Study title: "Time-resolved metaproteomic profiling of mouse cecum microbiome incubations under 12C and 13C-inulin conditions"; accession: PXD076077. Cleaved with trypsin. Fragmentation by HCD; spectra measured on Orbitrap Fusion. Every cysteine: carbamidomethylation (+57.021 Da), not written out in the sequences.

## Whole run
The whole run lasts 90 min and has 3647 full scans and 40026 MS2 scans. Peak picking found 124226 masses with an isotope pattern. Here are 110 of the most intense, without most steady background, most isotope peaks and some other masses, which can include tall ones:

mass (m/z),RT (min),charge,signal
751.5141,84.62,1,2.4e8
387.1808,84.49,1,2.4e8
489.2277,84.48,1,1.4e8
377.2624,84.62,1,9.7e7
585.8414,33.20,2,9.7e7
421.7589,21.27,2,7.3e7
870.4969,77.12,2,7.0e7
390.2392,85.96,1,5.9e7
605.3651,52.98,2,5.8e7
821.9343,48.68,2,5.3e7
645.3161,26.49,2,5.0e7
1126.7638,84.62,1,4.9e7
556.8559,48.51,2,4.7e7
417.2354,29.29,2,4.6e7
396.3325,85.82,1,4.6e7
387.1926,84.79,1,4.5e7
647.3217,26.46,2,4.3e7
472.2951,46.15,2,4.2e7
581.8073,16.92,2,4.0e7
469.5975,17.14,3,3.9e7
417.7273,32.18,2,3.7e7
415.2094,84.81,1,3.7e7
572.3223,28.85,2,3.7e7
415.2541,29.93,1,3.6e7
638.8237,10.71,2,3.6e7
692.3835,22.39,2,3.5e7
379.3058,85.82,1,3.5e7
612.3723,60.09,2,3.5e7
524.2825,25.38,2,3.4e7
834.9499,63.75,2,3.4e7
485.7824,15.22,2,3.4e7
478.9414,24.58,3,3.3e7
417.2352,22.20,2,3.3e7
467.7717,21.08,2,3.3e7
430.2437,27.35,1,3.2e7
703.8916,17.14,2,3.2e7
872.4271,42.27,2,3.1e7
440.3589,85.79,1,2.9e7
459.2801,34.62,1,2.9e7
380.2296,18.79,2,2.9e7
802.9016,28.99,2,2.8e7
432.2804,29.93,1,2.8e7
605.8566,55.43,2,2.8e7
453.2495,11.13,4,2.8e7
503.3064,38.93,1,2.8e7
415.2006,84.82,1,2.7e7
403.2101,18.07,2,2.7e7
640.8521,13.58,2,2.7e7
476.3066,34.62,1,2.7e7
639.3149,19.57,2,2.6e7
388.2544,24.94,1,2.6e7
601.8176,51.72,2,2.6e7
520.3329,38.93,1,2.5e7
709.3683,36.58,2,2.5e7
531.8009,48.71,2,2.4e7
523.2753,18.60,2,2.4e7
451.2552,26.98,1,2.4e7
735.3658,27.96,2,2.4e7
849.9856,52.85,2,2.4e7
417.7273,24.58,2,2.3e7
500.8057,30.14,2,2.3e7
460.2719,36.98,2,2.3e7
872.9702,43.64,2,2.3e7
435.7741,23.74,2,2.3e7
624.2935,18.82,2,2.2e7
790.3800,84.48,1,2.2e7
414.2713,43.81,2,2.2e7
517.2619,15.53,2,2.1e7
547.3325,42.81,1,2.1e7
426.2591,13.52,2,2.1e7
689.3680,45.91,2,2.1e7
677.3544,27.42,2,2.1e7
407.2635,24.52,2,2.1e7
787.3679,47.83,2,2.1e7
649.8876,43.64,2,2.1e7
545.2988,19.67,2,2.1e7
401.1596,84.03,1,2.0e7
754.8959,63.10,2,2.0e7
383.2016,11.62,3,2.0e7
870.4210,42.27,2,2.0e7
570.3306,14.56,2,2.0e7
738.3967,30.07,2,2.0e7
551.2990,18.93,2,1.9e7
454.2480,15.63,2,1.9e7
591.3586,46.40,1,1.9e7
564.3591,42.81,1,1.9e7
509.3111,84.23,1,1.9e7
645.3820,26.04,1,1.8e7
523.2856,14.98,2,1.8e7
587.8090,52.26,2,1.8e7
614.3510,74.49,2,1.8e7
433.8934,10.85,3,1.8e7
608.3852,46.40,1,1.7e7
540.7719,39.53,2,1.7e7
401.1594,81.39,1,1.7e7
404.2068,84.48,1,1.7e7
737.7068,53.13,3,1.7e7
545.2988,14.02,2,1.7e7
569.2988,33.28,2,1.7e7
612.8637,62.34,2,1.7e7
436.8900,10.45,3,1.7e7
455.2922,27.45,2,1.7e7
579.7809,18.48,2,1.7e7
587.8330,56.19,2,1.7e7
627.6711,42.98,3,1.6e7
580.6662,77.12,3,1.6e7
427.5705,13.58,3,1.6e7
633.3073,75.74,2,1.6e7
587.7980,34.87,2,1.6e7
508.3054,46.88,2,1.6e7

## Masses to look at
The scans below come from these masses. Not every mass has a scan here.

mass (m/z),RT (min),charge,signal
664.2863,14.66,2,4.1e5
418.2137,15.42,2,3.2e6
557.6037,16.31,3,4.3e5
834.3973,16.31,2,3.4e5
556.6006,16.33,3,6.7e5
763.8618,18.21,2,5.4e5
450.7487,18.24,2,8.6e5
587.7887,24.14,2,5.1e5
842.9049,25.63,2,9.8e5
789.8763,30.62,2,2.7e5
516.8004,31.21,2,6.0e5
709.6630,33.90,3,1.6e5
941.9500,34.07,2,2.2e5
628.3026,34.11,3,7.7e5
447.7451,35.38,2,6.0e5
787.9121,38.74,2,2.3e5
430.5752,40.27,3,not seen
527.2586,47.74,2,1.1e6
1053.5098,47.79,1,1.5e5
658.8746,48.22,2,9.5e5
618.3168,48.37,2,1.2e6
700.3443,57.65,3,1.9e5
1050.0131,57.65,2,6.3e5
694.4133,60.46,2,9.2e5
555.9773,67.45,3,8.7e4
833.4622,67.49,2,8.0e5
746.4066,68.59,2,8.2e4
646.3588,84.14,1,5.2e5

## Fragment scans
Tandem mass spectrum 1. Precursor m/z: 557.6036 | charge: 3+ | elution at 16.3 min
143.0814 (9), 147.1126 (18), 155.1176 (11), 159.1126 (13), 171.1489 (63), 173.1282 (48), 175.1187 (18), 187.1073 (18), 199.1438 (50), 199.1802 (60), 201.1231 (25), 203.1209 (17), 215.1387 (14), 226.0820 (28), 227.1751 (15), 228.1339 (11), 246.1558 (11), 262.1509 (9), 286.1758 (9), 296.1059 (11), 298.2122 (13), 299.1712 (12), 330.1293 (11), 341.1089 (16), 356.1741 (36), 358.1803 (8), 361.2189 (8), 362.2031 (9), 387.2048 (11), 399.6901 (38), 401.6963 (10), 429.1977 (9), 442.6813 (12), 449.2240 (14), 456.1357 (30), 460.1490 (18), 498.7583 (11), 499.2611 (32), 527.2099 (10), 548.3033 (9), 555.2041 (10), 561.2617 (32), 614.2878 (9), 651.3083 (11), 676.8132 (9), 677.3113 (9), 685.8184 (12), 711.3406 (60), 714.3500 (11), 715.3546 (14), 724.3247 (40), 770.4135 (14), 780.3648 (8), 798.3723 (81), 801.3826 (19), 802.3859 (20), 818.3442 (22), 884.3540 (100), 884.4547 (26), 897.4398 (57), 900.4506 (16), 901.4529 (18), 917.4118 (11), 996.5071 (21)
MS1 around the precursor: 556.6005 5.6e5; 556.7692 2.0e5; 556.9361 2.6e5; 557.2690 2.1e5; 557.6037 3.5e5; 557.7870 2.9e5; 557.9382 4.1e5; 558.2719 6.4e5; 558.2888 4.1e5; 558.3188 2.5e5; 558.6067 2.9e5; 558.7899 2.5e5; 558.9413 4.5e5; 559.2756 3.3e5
Peptide matches:
1) ENDDVVVVSPDHSGAK at M+3 (99%)
Peak annotations: 147.1126 (y1 +K), 362.2031 (y4 +SGA), 499.2611 (y5 +H), 614.2878 (y6 +D), 711.3406 (y7 +P), 356.1741 (y7^2), 798.3723 (y8 +S), 399.6901 (y8^2), 897.4398 (y9 +V), 449.2240 (y9^2), 996.5071 (y10 +V), 498.7583 (y10^2), 201.1231 (y2-17), 780.3648 (y8-18), 226.0820 (b2-18), 341.1089 (b3-18), 456.1357 (b4-18), 555.2041 (b5-18), 286.1758 (int. VVS), 298.2122 (int. VVV), 330.1293 (int. DDV), 429.1977 (int. DDVV)

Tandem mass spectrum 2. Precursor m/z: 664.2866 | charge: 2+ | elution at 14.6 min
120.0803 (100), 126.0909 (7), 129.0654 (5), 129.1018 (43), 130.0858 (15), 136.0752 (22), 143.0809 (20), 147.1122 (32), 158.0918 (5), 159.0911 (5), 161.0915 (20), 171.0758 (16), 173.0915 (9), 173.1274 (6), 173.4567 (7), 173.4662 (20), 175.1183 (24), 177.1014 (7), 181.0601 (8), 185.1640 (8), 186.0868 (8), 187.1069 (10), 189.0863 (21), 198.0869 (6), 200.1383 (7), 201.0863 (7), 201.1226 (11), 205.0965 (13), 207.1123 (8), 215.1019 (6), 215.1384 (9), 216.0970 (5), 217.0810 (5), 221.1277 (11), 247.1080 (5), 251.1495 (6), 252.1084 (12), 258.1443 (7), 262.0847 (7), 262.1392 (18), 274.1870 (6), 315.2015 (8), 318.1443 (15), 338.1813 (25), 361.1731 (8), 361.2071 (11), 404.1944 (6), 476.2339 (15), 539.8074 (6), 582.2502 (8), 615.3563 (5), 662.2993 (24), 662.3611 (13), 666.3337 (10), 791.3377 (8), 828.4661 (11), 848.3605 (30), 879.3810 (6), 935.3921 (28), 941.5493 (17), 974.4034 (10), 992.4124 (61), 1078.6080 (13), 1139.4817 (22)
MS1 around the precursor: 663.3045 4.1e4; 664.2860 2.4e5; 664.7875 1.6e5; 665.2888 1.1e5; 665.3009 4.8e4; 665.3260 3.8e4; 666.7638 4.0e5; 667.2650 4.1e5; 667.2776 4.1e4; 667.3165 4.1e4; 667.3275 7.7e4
Peptide matches:
1) STFGSGEGEDVDK (99%)
Peak annotations: 147.1122 (y1 +K), 262.1392 (y2 +D), 361.2071 (y3 +V), 476.2339 (y4 +D), 662.2993 (y6 +GE), 791.3377 (y7 +E), 848.3605 (y8 +G), 935.3921 (y9 +S), 992.4124 (y10 +G), 1139.4817 (y11 +F), 189.0863 (b2 +ST), 129.1018 (y1-18), 130.0858 (y1-17), 974.4034 (y10-18), 171.0758 (b2-18), 318.1443 (b3-18), 161.0915 (a2), 177.1014 (int. FG-28), 187.1069 (int. DV-28), 205.0965 (int. FG), 215.1019 (int. DV), 120.0803 (imm(F))

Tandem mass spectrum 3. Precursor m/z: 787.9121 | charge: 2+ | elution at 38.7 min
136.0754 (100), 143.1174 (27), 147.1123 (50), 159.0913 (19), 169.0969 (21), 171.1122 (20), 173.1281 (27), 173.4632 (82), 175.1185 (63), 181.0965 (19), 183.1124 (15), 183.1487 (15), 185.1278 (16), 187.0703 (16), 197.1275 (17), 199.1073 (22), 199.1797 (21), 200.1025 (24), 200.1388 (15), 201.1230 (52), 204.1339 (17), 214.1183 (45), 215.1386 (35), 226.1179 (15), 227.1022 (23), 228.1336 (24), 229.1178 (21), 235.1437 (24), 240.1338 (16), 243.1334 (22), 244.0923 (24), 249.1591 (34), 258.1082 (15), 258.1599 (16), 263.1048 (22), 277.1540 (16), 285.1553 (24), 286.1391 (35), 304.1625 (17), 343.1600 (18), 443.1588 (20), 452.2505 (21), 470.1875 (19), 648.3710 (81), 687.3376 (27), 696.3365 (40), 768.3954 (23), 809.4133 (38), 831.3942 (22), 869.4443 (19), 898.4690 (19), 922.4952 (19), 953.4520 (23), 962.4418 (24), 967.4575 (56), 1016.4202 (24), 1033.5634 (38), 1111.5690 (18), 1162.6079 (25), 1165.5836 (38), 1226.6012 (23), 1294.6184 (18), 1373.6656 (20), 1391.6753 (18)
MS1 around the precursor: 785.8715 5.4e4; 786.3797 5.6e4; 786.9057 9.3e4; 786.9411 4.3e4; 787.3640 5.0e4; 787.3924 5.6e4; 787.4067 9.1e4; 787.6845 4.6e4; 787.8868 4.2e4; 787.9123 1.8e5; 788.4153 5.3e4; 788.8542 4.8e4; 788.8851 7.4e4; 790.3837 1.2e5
Peptide matches:
1) VNAQEGNTLPVSAFK (99%)
Peak annotations: 147.1123 (y1 +K), 452.2505 (y4 +SAF), 648.3710 (y6 +PV), 1033.5634 (y10), 1162.6079 (y11 +E), 214.1183 (b2 +VN), 285.1553 (b3 +A), 277.1540 (y2-17)
Likely interfering peptide: AKFDELTHDLVER/2 at m/z 786.91, with 175.1185 (y1), 200.1388 (b2), 304.1625 (y2), 768.3954 (y6), 869.4443 (y7), 1111.5690 (y9), 1226.6012 (y10), 1373.6656 (y11)

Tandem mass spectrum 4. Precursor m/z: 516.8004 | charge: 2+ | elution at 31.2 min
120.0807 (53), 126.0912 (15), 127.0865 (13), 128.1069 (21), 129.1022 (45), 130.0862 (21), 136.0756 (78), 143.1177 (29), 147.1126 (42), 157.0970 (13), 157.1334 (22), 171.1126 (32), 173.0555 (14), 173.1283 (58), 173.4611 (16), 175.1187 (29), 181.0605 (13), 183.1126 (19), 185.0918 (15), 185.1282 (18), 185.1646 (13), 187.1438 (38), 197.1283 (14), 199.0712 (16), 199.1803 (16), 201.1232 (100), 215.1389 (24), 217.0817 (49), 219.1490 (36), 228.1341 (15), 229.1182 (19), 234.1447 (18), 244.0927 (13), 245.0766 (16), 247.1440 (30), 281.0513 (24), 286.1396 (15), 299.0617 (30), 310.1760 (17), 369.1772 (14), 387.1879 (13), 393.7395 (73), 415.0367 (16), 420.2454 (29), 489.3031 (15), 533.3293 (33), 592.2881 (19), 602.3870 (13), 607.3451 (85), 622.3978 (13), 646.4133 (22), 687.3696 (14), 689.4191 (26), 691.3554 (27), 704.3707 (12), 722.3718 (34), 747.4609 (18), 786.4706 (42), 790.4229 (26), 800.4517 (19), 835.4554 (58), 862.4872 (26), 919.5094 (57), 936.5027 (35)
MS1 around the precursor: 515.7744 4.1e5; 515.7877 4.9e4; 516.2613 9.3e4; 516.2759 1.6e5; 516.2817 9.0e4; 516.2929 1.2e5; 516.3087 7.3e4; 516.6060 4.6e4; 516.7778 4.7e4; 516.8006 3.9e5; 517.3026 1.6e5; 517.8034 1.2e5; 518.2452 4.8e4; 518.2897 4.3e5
Peptide matches:
1) GDTIILSVSK (70%)
2) GDITILSVSK (20%)
Two adjacent residues could be the other way round.
Peak annotations for the leading candidate: 147.1126 (y1 +K), 234.1447 (y2 +S), 420.2454 (y4 +SV), 533.3293 (y5 +L), 646.4133 (y6 +I), 173.0555 (b2 +GD), 387.1879 (b4 +TI), 129.1022 (y1-18), 130.0862 (y1-17), 369.1772 (b4-18)

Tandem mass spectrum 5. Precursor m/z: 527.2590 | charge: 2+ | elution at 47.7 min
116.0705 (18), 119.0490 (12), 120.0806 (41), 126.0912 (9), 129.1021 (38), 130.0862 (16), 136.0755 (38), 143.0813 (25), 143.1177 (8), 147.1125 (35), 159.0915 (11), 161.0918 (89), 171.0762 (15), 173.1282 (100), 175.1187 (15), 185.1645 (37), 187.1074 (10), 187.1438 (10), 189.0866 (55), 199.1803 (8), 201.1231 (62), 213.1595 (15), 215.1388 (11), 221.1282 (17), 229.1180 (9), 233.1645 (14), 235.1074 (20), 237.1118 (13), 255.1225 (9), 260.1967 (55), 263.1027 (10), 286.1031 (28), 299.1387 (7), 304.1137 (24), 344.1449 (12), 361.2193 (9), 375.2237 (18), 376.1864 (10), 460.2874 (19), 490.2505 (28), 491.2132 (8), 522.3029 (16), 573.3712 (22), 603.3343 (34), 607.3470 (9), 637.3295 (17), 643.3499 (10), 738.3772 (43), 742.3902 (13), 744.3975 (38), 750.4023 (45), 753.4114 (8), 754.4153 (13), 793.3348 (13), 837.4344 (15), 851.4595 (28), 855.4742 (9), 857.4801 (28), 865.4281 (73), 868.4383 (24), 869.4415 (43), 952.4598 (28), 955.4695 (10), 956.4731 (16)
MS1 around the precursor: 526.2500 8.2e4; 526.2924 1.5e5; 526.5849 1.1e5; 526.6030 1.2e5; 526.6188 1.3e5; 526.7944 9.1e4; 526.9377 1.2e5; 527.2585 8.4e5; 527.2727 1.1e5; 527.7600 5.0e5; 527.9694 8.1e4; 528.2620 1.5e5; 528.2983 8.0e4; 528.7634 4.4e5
Peptide matches:
1) TSDFLDDLK (99%)
Peak annotations: 147.1125 (y1 +K), 260.1967 (y2 +L), 375.2237 (y3 +D), 490.2505 (y4 +D), 603.3343 (y5 +L), 750.4023 (y6 +F), 865.4281 (y7 +D), 952.4598 (y8 +S), 189.0866 (b2 +TS), 304.1137 (b3 +D), 129.1021 (y1-18), 130.0862 (y1-17), 171.0762 (b2-18), 286.1031 (b3-18), 161.0918 (a2), 344.1449 (int. LDD), 376.1864 (int. DFL), 491.2132 (int. DFLD), 120.0806 (imm(F))

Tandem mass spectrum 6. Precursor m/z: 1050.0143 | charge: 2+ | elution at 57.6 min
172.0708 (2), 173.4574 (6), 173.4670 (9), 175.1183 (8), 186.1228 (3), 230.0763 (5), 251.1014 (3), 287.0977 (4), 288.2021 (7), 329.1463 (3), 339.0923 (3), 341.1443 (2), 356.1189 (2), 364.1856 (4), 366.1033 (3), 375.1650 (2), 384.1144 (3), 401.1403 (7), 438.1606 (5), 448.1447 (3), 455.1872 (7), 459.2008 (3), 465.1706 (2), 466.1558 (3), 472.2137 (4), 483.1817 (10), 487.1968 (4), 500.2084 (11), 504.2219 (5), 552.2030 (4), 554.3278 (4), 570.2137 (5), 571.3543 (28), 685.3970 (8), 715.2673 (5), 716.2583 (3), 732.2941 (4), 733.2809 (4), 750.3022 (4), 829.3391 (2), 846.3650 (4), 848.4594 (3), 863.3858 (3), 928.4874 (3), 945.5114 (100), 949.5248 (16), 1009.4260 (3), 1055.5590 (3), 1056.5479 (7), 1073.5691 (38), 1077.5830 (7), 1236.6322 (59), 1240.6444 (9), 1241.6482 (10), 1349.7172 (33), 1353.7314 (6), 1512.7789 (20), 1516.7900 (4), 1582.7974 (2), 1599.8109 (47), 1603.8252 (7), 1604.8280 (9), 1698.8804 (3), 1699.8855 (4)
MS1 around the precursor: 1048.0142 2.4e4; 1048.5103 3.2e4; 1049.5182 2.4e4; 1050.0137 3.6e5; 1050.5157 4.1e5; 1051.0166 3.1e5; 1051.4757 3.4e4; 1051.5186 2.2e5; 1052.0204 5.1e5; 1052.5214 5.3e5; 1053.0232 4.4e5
Peptide matches:
1) GNDNVSYLYQPYNPSVLR (99%)
Peak annotations: 175.1183 (y1 +R), 288.2021 (y2 +L), 571.3543 (y5 +PSV), 685.3970 (y6 +N), 848.4594 (y7 +Y), 945.5114 (y8 +P), 1073.5691 (y9 +Q), 1236.6322 (y10 +Y), 1349.7172 (y11 +L), 1512.7789 (y12 +Y), 1599.8109 (y13 +S), 1698.8804 (y14 +V), 172.0708 (b2 +GN), 287.0977 (b3 +D), 401.1403 (b4 +N), 500.2084 (b5 +V), 750.3022 (b7 +SY), 863.3858 (b8 +L), 554.3278 (y5-17), 928.4874 (y8-17), 1055.5590 (y9-18), 1056.5479 (y9-17), 1582.7974 (y13-17), 384.1144 (b4-17), 483.1817 (b5-17), 570.2137 (b6-17), 732.2941 (b7-18), 733.2809 (b7-17), 846.3650 (b8-17), 1009.4260 (b9-17), 472.2137 (a5), 230.0763 (int. ND), 251.1014 (int. SY), 329.1463 (int. DNV), 364.1856 (int. SYL), 375.1650 (int. PYN), 1699.8855 (y14+i)

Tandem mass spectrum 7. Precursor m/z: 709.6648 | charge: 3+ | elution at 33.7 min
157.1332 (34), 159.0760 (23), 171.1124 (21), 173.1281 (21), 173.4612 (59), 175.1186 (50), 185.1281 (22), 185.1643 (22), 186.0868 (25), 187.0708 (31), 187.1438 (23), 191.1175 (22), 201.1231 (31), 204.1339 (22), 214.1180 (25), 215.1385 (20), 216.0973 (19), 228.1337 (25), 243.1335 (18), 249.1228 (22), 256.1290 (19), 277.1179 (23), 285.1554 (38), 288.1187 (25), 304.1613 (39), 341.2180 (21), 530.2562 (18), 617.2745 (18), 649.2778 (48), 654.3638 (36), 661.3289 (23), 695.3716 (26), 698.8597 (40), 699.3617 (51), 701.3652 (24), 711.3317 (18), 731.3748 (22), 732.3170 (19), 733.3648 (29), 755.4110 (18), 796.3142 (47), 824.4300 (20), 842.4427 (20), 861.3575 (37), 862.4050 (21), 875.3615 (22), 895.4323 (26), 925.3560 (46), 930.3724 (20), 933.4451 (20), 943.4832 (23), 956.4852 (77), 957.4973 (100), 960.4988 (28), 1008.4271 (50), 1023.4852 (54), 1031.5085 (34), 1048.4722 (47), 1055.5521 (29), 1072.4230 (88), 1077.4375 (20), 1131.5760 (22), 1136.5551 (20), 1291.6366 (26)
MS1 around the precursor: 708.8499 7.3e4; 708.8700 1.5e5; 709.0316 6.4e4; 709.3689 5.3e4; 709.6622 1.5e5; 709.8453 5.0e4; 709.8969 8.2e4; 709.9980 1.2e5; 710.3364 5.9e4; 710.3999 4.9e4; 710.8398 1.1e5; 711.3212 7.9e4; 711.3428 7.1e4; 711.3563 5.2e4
Peptide matches:
1) KPM(ox)APITSNVFEM(ox)SEEER (99%)
Peak annotations: 175.1186 (y1 +R), 304.1613 (y2 +E), 649.2778 (y5 +SEE), 796.3142 (y6 +M(ox)), 925.3560 (y7 +E), 1072.4230 (y8 +F), 654.3638 (b6), 755.4110 (b7 +T), 842.4427 (b8 +S), 956.4852 (b9 +N), 1055.5521 (b10 +V), 732.3170 (y6-64), 861.3575 (y7-64), 1008.4271 (y8-64), 824.4300 (b8-18)

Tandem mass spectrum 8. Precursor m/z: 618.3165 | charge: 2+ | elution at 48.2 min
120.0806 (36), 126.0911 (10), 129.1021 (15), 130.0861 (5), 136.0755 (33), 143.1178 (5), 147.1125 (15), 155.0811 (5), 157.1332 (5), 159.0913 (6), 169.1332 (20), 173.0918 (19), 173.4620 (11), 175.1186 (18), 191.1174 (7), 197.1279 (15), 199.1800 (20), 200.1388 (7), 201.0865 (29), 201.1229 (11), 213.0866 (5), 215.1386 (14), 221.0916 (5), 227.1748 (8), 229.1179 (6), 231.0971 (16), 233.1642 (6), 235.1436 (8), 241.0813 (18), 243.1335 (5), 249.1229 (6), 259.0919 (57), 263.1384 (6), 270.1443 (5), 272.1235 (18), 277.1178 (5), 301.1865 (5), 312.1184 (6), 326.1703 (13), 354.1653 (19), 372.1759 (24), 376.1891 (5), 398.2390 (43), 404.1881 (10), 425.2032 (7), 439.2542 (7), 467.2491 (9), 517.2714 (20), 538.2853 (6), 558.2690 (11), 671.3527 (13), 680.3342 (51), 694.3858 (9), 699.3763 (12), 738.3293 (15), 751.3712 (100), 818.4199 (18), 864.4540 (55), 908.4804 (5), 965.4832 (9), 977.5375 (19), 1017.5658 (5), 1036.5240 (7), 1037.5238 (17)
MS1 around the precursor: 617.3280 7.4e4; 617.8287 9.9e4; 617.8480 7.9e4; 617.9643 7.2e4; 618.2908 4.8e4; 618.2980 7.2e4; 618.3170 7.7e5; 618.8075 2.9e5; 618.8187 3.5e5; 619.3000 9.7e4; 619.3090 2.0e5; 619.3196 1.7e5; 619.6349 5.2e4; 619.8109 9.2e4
Peptide matches:
1) EEIIAYLNDR (99%)
Peak annotations: 175.1186 (y1 +R), 404.1881 (y3 +ND), 517.2714 (y4 +L), 680.3342 (y5 +Y), 751.3712 (y6 +A), 376.1891 (y6^2), 864.4540 (y7 +I), 977.5375 (y8 +I), 259.0919 (b2 +EE), 372.1759 (b3 +I), 241.0813 (b2-18), 354.1653 (b3-18), 467.2491 (b4-18), 538.2853 (b5-18), 231.0971 (a2), 199.1800 (int. II-28), 215.1386 (int. EI-28), 227.1748 (int. II), 243.1335 (int. EI), 136.0755 (imm(Y))

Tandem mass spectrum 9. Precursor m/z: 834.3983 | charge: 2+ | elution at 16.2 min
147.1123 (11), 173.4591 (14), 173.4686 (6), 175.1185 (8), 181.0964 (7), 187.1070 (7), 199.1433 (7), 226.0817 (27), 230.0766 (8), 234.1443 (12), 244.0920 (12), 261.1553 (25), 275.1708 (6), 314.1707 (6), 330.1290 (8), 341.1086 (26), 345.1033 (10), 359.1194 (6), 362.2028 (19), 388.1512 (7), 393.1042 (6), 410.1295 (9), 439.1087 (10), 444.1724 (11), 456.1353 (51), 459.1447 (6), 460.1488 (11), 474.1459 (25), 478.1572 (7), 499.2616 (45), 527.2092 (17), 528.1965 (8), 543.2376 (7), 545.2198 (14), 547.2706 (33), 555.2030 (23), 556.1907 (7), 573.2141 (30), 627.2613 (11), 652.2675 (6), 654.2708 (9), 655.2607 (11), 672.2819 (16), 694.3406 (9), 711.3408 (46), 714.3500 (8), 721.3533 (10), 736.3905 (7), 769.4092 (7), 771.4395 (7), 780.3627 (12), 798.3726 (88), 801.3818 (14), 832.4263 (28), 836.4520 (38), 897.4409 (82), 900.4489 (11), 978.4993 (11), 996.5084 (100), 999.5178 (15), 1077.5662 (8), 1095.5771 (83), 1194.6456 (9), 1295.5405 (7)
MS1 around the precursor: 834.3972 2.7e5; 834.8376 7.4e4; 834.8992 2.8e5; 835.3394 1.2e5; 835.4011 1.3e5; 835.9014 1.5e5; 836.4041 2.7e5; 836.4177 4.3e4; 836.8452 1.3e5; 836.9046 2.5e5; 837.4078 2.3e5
Peptide matches:
1) ENDDVVVVSPDHSGAK (99%)
Peak annotations: 147.1123 (y1 +K), 275.1708 (y3 +GA), 362.2028 (y4 +S), 499.2616 (y5 +H), 711.3408 (y7 +PD), 798.3726 (y8 +S), 897.4409 (y9 +V), 996.5084 (y10 +V), 1095.5771 (y11 +V), 1194.6456 (y12 +V), 244.0920 (b2 +EN), 359.1194 (b3 +D), 474.1459 (b4 +D), 573.2141 (b5 +V), 672.2819 (b6 +V), 780.3627 (y8-18), 978.4993 (y10-18), 1077.5662 (y11-18), 226.0817 (b2-18), 341.1086 (b3-18), 456.1353 (b4-18), 555.2030 (b5-18), 556.1907 (b5-17), 654.2708 (b6-18), 655.2607 (b6-17), 545.2198 (a5), 187.1070 (int. VS), 199.1433 (int. VV), 230.0766 (int. ND), 314.1707 (int. DVV), 330.1290 (int. DDV), 345.1033 (int. NDD), 444.1724 (int. NDDV)

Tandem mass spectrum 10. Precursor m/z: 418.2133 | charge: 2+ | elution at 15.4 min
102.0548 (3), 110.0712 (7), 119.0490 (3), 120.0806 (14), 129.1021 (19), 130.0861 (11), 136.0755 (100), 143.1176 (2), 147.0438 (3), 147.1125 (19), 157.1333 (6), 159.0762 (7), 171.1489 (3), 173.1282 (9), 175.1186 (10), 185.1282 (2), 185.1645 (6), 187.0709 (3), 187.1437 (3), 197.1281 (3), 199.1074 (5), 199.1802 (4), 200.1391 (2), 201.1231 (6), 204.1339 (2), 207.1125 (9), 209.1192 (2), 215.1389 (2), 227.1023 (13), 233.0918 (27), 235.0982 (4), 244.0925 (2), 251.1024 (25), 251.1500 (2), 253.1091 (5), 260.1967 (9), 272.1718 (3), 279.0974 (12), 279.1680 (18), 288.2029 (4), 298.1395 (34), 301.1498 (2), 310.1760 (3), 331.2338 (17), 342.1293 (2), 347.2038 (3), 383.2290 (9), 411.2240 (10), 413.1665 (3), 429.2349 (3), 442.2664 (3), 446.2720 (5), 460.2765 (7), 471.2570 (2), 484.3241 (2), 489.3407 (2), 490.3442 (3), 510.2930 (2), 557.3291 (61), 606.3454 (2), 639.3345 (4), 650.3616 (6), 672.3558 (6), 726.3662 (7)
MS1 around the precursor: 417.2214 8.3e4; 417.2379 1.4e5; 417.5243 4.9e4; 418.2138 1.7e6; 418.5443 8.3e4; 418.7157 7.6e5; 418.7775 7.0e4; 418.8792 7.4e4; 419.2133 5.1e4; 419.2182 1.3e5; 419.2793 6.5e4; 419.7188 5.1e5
Peptide matches:
1) YDPEALK (99%)
Peak annotations: 147.1125 (y1 +K), 260.1967 (y2 +L), 331.2338 (y3 +A), 460.2765 (y4 +E), 557.3291 (y5 +P), 279.1680 (y5^2), 672.3558 (y6 +D), 279.0974 (b2 +YD), 129.1021 (y1-18), 130.0861 (y1-17), 442.2664 (y4-18), 251.1024 (a2), 157.1333 (int. AL-28), 185.1282 (int. AL), 199.1074 (int. PE-28), 227.1023 (int. PE), 298.1395 (int. PEA), 342.1293 (int. DPE), 411.2240 (int. PEAL), 413.1665 (int. DPEA), 102.0548 (imm(E)), 136.0755 (imm(Y))

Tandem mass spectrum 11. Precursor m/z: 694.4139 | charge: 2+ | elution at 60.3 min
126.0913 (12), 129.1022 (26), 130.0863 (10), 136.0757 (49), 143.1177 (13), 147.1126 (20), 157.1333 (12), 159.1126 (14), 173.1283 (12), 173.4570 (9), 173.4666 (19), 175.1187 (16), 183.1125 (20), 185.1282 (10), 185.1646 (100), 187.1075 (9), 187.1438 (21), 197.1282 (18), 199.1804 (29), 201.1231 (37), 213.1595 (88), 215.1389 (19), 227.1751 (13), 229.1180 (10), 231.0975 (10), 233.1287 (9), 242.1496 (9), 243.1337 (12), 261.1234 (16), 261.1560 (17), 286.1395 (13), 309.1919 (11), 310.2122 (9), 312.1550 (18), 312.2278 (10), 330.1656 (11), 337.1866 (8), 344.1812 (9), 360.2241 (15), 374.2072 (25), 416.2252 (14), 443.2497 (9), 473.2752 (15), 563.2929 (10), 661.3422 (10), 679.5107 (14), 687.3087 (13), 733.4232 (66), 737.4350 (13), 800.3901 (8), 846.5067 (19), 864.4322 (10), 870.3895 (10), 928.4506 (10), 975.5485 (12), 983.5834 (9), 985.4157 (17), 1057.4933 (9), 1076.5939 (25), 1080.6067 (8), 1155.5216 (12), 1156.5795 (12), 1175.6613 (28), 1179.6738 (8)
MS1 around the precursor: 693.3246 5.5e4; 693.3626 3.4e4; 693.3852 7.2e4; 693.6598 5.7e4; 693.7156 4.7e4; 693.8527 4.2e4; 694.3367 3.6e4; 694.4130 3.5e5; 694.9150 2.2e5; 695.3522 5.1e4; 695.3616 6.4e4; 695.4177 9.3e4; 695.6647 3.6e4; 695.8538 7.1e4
Peptide matches:
1) IVVTELPYLVNK (99%)
Peak annotations: 147.1126 (y1 +K), 261.1560 (y2 +N), 360.2241 (y3 +V), 733.4232 (y6 +PYL), 846.5067 (y7 +L), 975.5485 (y8 +E), 1076.5939 (y9 +T), 1175.6613 (y10 +V), 213.1595 (b2 +IV), 312.2278 (b3 +V), 129.1022 (y1-18), 130.0863 (y1-17), 185.1646 (a2), 173.1283 (int. VT-28), 183.1125 (int. VT-18), 201.1231 (int. VT), 215.1389 (int. EL-28), 231.0975 (int. TE), 233.1287 (int. PY-28), 243.1337 (int. EL), 261.1234 (int. PY), 312.1550 (int. VTE-18), 330.1656 (int. VTE), 344.1812 (int. TEL), 374.2072 (int. LPY), 443.2497 (int. VTEL), 473.2752 (int. PYLV), 136.0757 (imm(Y))

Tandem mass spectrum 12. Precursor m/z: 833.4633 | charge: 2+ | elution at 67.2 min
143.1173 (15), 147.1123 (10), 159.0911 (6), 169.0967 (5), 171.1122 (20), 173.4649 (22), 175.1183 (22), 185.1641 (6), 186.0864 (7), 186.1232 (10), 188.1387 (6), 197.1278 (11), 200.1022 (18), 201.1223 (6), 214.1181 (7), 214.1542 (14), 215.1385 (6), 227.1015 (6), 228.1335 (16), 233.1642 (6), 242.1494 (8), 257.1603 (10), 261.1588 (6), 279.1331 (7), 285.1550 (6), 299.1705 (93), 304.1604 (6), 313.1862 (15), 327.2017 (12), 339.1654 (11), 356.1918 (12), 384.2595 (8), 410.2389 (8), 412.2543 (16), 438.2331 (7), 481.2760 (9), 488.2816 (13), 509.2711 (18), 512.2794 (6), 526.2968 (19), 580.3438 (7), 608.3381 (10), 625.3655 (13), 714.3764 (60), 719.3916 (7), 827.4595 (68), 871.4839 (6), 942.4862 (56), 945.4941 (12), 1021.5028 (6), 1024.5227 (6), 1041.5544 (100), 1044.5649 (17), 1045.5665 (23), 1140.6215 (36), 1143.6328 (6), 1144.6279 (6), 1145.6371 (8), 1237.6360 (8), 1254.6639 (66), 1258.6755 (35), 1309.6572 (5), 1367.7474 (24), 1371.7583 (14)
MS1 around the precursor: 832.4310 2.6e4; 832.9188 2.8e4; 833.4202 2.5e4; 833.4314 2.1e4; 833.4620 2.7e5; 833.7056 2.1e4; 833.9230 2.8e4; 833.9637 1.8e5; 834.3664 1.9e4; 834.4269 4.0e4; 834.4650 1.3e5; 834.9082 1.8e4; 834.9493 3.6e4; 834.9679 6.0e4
Peptide matches:
1) VAQINVVDLPEALER (99%)
Peak annotations: 175.1183 (y1 +R), 304.1604 (y2 +E), 488.2816 (y4 +AL), 714.3764 (y6 +PE), 827.4595 (y7 +L), 942.4862 (y8 +D), 1041.5544 (y9 +V), 1140.6215 (y10 +V), 1254.6639 (y11 +N), 1367.7474 (y12 +I), 171.1122 (b2 +VA), 299.1705 (b3 +Q), 412.2543 (b4 +I), 526.2968 (b5 +N), 625.3655 (b6 +V), 1024.5227 (y9-17), 512.2794 (y9-18^2), 1237.6360 (y11-17), 509.2711 (b5-17), 608.3381 (b6-17), 143.1173 (a2), 384.2595 (a4), 186.1232 (int. NV-28), 200.1022 (int. AQ), 214.1181 (int. NV), 214.1542 (int. QI-28), 227.1015 (int. PE), 228.1335 (int. IN), 242.1494 (int. QI), 313.1862 (int. AQI), 327.2017 (int. INV), 356.1918 (int. QIN)

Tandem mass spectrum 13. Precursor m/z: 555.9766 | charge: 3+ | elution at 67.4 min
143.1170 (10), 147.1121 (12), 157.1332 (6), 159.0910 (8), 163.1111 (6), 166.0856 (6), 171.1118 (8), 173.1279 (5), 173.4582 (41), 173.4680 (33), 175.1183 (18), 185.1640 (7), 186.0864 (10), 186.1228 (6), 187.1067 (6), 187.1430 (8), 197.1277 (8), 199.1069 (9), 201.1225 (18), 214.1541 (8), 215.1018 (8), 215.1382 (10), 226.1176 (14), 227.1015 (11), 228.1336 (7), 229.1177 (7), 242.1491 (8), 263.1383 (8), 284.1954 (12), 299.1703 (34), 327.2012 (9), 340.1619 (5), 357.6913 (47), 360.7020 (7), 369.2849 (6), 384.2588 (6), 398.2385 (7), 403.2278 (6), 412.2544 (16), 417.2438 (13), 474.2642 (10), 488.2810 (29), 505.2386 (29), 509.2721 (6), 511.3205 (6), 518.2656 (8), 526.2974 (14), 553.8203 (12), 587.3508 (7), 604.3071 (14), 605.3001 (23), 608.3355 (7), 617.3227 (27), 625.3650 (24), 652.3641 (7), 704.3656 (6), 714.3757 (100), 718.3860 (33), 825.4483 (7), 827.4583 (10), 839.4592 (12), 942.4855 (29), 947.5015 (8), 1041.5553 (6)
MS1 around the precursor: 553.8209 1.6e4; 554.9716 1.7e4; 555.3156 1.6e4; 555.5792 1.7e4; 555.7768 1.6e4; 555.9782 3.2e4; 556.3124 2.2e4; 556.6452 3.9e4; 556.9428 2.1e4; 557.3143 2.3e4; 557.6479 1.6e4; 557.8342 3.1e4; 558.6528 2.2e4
The same neutral mass as scan 12, at another charge and at about the same time. Shared peaks include that scan's b5, b6, y1, y4, y6, y7, y8 and y9.
Peptide matches:
1) VAQINVVDLPEALER (99%)
Peak annotations: 175.1183 (y1 +R), 417.2438 (y3 +LE), 488.2810 (y4 +A), 617.3227 (y5 +E), 714.3757 (y6 +P), 357.6913 (y6^2), 827.4583 (y7 +L), 942.4855 (y8 +D), 1041.5553 (y9 +V), 171.1118 (b2 +VA), 299.1703 (b3 +Q), 412.2544 (b4 +I), 526.2974 (b5 +N), 625.3650 (b6 +V), 839.4592 (b8 +VD), 509.2721 (b5-17), 608.3355 (b6-17), 143.1170 (a2), 384.2588 (a4), 187.1067 (int. VD-28), 199.1069 (int. PE-28), 201.1225 (int. DL-28), 214.1541 (int. QI-28), 215.1018 (int. VD), 227.1015 (int. PE), 228.1336 (int. IN), 229.1177 (int. DL), 242.1491 (int. QI), 327.2012 (int. INV)

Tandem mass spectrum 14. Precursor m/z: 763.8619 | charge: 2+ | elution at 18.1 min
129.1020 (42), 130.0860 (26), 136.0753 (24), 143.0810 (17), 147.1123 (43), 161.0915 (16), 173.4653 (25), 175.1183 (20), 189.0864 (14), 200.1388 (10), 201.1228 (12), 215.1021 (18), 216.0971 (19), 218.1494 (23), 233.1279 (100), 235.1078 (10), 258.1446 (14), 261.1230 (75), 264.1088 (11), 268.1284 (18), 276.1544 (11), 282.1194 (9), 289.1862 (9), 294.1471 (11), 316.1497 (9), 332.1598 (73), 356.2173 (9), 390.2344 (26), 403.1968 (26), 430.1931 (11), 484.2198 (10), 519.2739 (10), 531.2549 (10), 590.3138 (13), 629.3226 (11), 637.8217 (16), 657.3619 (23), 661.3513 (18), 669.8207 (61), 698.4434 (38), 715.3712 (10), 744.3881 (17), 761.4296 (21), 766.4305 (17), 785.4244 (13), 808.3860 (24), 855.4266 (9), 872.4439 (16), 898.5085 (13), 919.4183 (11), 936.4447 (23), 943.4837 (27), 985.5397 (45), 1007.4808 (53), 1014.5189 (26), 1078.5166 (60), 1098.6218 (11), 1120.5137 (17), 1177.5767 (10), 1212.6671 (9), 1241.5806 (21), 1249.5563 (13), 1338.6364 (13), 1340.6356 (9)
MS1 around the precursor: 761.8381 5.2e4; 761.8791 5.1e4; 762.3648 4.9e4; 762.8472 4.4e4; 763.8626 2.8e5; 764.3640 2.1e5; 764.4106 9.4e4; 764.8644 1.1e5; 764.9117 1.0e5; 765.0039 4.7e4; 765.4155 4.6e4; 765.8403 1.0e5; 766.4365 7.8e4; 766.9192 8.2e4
Peptide matches:
1) STPYAAQM(ox)AAETAAK (99%)
Peak annotations: 147.1123 (y1 +K), 218.1494 (y2 +A), 289.1862 (y3 +A), 390.2344 (y4 +T), 519.2739 (y5 +E), 590.3138 (y6 +A), 661.3513 (y7 +A), 808.3860 (y8 +M(ox)), 936.4447 (y9 +Q), 1007.4808 (y10 +A), 1078.5166 (y11 +A), 1241.5806 (y12 +Y), 1338.6364 (y13 +P), 669.8207 (y13^2), 189.0864 (b2 +ST), 129.1020 (y1-18), 130.0860 (y1-17), 200.1388 (y2-18), 201.1228 (y2-17), 744.3881 (y8-64), 872.4439 (y9-64), 919.4183 (y9-17), 943.4837 (y10-64), 1014.5189 (y11-64), 531.2549 (y11-17^2), 1177.5767 (y12-64), 637.8217 (y13-64^2), 268.1284 (b3-18), 161.0915 (a2), 258.1446 (a3), 332.1598 (int. PYA), 403.1968 (int. PYAA), 136.0753 (imm(Y))
Likely interfering peptide: VDTNISIRPAGQEK/2 at m/z 764.41, with 215.1021 (b2), 276.1544 (y2), 316.1497 (b3), 430.1931 (b4), 629.3226 (y6), 785.4244 (y7), 898.5085 (y8), 985.5397 (y9), 1098.6218 (y10), 1212.6671 (y11)

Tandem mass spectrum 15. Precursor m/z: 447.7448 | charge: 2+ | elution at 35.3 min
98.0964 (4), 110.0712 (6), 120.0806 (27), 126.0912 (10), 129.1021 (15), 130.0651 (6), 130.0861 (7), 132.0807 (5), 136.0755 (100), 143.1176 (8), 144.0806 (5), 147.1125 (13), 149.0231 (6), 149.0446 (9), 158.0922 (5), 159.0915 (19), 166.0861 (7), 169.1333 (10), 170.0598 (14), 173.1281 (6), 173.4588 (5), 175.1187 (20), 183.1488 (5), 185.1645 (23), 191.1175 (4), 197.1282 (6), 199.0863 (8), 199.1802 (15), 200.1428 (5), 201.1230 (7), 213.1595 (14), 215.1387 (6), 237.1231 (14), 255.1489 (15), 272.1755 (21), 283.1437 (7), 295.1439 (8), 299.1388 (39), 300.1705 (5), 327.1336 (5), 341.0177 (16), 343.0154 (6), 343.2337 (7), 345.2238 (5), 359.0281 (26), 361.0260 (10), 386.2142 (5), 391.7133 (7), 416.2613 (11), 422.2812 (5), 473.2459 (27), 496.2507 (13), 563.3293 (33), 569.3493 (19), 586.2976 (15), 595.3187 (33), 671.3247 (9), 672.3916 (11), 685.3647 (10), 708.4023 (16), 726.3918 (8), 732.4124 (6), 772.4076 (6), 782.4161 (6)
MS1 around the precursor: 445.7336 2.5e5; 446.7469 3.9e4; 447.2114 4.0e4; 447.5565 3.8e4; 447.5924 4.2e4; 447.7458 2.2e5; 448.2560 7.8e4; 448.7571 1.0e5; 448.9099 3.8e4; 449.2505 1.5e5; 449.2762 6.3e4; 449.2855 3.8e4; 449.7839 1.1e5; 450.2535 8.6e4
Peptide matches:
1) WLVSYAR (70%)
Peak annotations: 175.1187 (y1 +R), 496.2507 (y4 +SYA), 595.3187 (y5 +V), 708.4023 (y6 +L), 300.1705 (b2 +WL), 158.0922 (y1-17), 272.1755 (a2), 136.0755 (imm(Y)), 159.0915 (imm(W))

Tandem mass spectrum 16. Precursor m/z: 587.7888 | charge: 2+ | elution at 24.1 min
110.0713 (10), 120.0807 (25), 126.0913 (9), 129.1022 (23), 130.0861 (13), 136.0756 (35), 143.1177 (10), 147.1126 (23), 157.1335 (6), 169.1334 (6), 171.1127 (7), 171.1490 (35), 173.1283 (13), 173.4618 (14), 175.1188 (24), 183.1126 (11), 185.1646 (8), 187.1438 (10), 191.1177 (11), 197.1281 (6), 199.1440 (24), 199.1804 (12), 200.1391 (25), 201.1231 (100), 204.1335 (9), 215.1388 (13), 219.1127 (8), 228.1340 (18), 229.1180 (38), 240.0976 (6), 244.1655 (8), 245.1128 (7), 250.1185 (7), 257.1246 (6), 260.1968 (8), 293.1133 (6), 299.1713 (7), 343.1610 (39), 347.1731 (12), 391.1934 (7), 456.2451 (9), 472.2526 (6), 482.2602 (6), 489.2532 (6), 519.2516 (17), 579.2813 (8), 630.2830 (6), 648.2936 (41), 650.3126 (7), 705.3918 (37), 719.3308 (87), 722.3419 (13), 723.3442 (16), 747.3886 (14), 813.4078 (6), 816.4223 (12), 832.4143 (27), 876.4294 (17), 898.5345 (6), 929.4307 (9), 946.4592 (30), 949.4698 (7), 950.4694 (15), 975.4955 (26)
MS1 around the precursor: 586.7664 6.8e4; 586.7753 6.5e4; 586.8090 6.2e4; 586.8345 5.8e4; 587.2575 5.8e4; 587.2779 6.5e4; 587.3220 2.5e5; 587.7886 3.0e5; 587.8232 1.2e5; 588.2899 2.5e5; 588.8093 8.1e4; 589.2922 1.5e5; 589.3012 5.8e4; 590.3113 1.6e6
Peptide matches:
1) DLNLAEQTDR (99%)
Peak annotations: 175.1188 (y1 +R), 391.1934 (y3 +TD), 519.2516 (y4 +Q), 648.2936 (y5 +E), 719.3308 (y6 +A), 832.4143 (y7 +L), 946.4592 (y8 +N), 229.1180 (b2 +DL), 343.1610 (b3 +N), 456.2451 (b4 +L), 630.2830 (y5-18), 929.4307 (y8-17), 201.1231 (a2), 200.1391 (int. LN-28), 228.1340 (int. LN), 299.1713 (int. NLA)

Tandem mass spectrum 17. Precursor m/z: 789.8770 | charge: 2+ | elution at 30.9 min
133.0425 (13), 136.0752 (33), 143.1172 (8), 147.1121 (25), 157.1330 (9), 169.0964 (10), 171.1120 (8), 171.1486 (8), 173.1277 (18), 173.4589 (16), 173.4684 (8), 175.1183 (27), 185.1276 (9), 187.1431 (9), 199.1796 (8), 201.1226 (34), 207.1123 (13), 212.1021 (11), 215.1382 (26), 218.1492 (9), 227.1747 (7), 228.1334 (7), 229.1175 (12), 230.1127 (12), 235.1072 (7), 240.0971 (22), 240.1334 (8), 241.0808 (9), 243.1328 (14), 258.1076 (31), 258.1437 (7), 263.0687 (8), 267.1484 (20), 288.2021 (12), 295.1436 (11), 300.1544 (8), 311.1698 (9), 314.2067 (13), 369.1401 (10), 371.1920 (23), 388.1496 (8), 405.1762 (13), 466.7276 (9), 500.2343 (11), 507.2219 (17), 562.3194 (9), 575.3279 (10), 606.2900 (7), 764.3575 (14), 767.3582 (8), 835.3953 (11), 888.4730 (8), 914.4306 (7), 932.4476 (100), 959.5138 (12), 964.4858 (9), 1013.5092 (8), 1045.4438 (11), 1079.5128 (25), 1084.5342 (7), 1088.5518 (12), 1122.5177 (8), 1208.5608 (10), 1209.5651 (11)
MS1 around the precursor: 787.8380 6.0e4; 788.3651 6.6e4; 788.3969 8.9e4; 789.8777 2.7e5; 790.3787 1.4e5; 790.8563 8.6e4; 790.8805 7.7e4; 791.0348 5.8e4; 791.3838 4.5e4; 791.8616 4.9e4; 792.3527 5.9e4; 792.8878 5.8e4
Peptide matches:
1) LEQEFPAGTVCEAK (99%)
Peak annotations: 147.1121 (y1 +K), 218.1492 (y2 +A), 507.2219 (y4 +CE), 606.2900 (y5 +V), 764.3575 (y7 +GT), 835.3953 (y8 +A), 932.4476 (y9 +P), 466.7276 (y9^2), 1079.5128 (y10 +F), 1208.5608 (y11 +E), 243.1328 (b2 +LE), 371.1920 (b3 +Q), 500.2343 (b4 +E), 201.1226 (y2-17), 914.4306 (y9-18), 215.1382 (a2), 212.1021 (int. AGT-18), 230.1127 (int. AGT), 240.1334 (int. GTV-18), 258.1437 (int. GTV), 405.1762 (int. QEF), 133.0425 (imm(C(cam))), 1209.5651 (y11+i)

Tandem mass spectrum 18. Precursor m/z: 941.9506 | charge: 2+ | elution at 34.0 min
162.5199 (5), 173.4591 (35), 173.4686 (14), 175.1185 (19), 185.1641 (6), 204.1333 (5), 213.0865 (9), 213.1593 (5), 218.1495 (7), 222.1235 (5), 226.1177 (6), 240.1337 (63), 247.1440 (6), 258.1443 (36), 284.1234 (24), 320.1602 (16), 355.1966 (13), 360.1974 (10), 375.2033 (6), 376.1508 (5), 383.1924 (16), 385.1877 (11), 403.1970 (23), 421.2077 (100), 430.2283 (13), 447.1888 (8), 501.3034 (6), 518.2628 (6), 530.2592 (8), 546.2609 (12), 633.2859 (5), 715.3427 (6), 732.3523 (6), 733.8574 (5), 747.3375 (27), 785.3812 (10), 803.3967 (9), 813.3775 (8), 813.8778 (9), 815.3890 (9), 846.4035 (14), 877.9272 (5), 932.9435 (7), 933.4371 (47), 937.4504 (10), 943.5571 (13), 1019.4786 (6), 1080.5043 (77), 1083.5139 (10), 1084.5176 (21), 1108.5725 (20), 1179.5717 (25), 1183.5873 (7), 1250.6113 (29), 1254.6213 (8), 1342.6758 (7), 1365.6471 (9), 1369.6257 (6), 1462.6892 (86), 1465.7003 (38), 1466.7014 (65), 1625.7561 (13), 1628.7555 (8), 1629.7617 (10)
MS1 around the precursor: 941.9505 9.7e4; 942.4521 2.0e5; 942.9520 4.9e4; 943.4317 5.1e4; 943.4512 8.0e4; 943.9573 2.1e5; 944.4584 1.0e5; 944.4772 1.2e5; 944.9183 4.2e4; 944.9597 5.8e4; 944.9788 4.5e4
Peptide matches:
1) EKYPDAVFSVSNGENAR (99%)
Peak annotations: 175.1185 (y1 +R), 360.1974 (y3 +NA), 546.2609 (y5 +GE), 747.3375 (y7 +SN), 846.4035 (y8 +V), 933.4371 (y9 +S), 1080.5043 (y10 +F), 1179.5717 (y11 +V), 1250.6113 (y12 +A), 1365.6471 (y13 +D), 1462.6892 (y14 +P), 1625.7561 (y15 +Y), 813.3775 (y15^2), 258.1443 (b2 +EK), 421.2077 (b3 +Y), 518.2628 (b4 +P), 633.2859 (b5 +D), 803.3967 (b7 +AV), 240.1337 (b2-18), 403.1970 (b3-18), 785.3812 (b7-18), 1019.4786 (b9-18), 932.9435 (prec-18^2), 213.0865 (int. PD), 247.1440 (int. VF), 284.1234 (int. PDA), 376.1508 (int. YPD), 383.1924 (int. PDAV), 447.1888 (int. YPDA), 530.2592 (int. PDAVF), 813.8778 (y15^2+i)

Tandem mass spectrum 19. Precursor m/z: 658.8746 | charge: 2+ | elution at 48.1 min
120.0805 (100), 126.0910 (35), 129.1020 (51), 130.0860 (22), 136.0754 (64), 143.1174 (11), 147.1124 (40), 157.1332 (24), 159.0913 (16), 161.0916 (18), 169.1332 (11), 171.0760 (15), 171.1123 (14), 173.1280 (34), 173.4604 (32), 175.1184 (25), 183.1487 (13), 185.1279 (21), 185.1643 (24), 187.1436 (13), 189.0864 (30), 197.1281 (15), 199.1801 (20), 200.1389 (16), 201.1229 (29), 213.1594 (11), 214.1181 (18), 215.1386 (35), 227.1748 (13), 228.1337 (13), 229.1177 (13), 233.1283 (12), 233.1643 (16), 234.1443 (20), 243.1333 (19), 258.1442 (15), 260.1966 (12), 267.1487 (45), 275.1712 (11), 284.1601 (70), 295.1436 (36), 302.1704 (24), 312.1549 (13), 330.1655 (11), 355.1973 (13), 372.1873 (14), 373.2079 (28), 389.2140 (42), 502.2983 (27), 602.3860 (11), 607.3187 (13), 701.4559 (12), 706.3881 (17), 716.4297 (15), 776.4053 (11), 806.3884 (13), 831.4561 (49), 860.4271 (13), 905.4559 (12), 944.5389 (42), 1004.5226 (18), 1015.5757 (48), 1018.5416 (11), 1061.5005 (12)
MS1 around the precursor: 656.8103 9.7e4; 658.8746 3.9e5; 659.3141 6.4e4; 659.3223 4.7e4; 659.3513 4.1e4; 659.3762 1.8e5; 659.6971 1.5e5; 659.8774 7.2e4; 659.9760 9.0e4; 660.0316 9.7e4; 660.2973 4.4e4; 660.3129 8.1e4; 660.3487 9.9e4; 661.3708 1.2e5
Peptide matches:
1) TSIAIDTIINQK (99%)
Peak annotations: 147.1124 (y1 +K), 275.1712 (y2 +Q), 389.2140 (y3 +N), 502.2983 (y4 +I), 716.4297 (y6 +TI), 831.4561 (y7 +D), 944.5389 (y8 +I), 1015.5757 (y9 +A), 189.0864 (b2 +TS), 302.1704 (b3 +I), 373.2079 (b4 +A), 129.1020 (y1-18), 130.0860 (y1-17), 258.1442 (y2-17), 372.1873 (y3-17), 171.0760 (b2-18), 284.1601 (b3-18), 355.1973 (b4-18), 161.0916 (a2), 312.1549 (int. IDT-18), 330.1655 (int. IDT)

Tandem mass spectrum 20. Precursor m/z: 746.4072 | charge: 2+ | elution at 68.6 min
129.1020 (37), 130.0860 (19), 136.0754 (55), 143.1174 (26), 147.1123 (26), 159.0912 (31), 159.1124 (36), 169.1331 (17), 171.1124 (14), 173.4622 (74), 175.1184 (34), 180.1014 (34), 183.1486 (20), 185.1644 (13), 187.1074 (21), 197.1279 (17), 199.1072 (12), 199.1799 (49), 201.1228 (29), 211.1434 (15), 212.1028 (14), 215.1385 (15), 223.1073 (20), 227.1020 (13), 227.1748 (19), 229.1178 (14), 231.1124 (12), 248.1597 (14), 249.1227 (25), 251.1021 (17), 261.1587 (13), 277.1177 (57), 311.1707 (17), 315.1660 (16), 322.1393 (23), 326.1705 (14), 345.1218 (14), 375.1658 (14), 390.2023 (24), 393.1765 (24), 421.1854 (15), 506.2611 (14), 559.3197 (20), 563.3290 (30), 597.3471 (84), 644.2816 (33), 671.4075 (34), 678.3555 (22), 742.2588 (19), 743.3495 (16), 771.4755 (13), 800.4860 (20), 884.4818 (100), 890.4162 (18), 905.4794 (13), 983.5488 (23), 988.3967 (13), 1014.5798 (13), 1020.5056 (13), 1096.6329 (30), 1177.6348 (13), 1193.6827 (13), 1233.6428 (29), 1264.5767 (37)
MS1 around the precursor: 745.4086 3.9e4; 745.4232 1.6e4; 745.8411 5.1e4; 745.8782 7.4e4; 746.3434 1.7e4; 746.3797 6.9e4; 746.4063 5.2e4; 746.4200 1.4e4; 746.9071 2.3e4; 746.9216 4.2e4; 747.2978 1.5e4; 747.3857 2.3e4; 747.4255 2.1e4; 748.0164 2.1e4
Peptide matches:
1) SYAALVPELAEAVR at M+3 (65%)
Peak annotations: 175.1184 (y1 +R), 884.4818 (y8), 983.5488 (y9 +V), 1096.6329 (y10 +L), 251.1021 (b2 +SY), 322.1393 (b3 +A), 393.1765 (b4 +A), 506.2611 (b5 +L), 375.1658 (b4-18), 223.1073 (a2), 326.1705 (int. VPE), 136.0754 (imm(Y))

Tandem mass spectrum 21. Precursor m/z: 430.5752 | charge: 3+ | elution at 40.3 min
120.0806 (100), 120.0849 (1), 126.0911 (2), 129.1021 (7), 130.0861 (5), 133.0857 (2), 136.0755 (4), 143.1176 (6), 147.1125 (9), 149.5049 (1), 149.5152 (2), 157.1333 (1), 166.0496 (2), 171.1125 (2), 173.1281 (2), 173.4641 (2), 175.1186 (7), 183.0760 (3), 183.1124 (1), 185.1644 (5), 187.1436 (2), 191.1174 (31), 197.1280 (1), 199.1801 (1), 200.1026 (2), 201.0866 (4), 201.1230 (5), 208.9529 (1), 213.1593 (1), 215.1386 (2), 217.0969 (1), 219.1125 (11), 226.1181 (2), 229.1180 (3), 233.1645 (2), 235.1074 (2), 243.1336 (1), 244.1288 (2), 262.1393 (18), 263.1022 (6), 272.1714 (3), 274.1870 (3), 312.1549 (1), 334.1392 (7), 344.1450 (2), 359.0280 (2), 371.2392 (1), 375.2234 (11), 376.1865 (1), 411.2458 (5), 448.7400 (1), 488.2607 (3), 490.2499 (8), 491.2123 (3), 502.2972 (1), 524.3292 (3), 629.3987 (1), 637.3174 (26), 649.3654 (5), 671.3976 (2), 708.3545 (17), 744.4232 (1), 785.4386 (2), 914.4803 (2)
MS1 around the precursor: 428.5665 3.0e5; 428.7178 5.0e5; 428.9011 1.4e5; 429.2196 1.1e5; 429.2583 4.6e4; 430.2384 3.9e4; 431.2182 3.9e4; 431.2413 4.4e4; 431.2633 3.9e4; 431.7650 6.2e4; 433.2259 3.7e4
Peptide matches: not identified

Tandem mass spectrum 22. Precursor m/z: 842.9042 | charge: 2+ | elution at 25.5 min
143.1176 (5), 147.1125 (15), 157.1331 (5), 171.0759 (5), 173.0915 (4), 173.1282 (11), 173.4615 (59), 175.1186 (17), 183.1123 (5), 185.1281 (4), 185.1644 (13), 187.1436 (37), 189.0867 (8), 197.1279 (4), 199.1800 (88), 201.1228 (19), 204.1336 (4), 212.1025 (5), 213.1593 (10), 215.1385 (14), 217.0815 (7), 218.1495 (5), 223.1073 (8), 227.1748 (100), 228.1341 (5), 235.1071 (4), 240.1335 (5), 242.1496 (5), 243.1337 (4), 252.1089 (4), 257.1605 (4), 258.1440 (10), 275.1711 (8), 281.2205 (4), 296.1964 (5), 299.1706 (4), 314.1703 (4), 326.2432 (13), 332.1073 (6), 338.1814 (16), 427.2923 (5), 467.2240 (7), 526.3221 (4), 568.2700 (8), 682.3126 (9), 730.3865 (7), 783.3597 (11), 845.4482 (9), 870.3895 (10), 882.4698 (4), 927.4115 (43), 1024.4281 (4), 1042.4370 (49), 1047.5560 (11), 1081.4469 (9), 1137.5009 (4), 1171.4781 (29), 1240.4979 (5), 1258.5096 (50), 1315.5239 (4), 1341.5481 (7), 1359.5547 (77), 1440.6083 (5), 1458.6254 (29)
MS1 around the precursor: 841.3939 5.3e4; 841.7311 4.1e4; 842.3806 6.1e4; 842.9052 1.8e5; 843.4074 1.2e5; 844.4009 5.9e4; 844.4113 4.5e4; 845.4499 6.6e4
Peptide matches:
1) ILVTSEDGSTNTEYR (99%)
Peak annotations: 175.1186 (y1 +R), 338.1814 (y2 +Y), 467.2240 (y3 +E), 568.2700 (y4 +T), 682.3126 (y5 +N), 783.3597 (y6 +T), 870.3895 (y7 +S), 927.4115 (y8 +G), 1042.4370 (y9 +D), 1171.4781 (y10 +E), 1258.5096 (y11 +S), 1359.5547 (y12 +T), 1458.6254 (y13 +V), 227.1748 (b2 +IL), 326.2432 (b3 +V), 427.2923 (b4 +T), 1024.4281 (y9-18), 1240.4979 (y11-18), 1341.5481 (y12-18), 1440.6083 (y13-18), 199.1800 (a2), 171.0759 (int. TS-18), 173.1282 (int. VT-28), 183.1123 (int. VT-18), 185.1644 (int. LV-28), 189.0867 (int. TS), 201.1228 (int. VT), 213.1593 (int. LV), 217.0815 (int. SE), 332.1073 (int. SED)

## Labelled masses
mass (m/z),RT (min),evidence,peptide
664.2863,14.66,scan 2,STFGSGEGEDVDK
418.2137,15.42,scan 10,YDPEALK
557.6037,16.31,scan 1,ENDDVVVVSPDHSGAK at M+3
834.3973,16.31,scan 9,ENDDVVVVSPDHSGAK
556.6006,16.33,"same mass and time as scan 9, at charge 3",ENDDVVVVSPDHSGAK
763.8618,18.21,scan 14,STPYAAQM(ox)AAETAAK
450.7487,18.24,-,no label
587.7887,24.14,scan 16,DLNLAEQTDR
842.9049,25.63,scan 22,ILVTSEDGSTNTEYR
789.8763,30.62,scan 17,LEQEFPAGTVCEAK
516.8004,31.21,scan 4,GDTIILSVSK (uncertain)
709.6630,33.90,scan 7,KPM(ox)APITSNVFEM(ox)SEEER
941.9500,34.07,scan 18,EKYPDAVFSVSNGENAR
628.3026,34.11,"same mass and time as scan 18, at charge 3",EKYPDAVFSVSNGENAR
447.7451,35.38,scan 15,WLVSYAR (uncertain)
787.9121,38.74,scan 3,VNAQEGNTLPVSAFK
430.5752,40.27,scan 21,no label
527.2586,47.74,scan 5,TSDFLDDLK
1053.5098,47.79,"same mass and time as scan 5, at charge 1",TSDFLDDLK
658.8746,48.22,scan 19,TSIAIDTIINQK
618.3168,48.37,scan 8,EEIIAYLNDR
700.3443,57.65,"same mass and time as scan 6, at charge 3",GNDNVSYLYQPYNPSVLR
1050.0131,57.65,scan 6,GNDNVSYLYQPYNPSVLR
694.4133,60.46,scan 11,IVVTELPYLVNK
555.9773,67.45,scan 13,VAQINVVDLPEALER
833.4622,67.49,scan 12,VAQINVVDLPEALER
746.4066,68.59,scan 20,SYAALVPELAEAVR at M+3 (uncertain)
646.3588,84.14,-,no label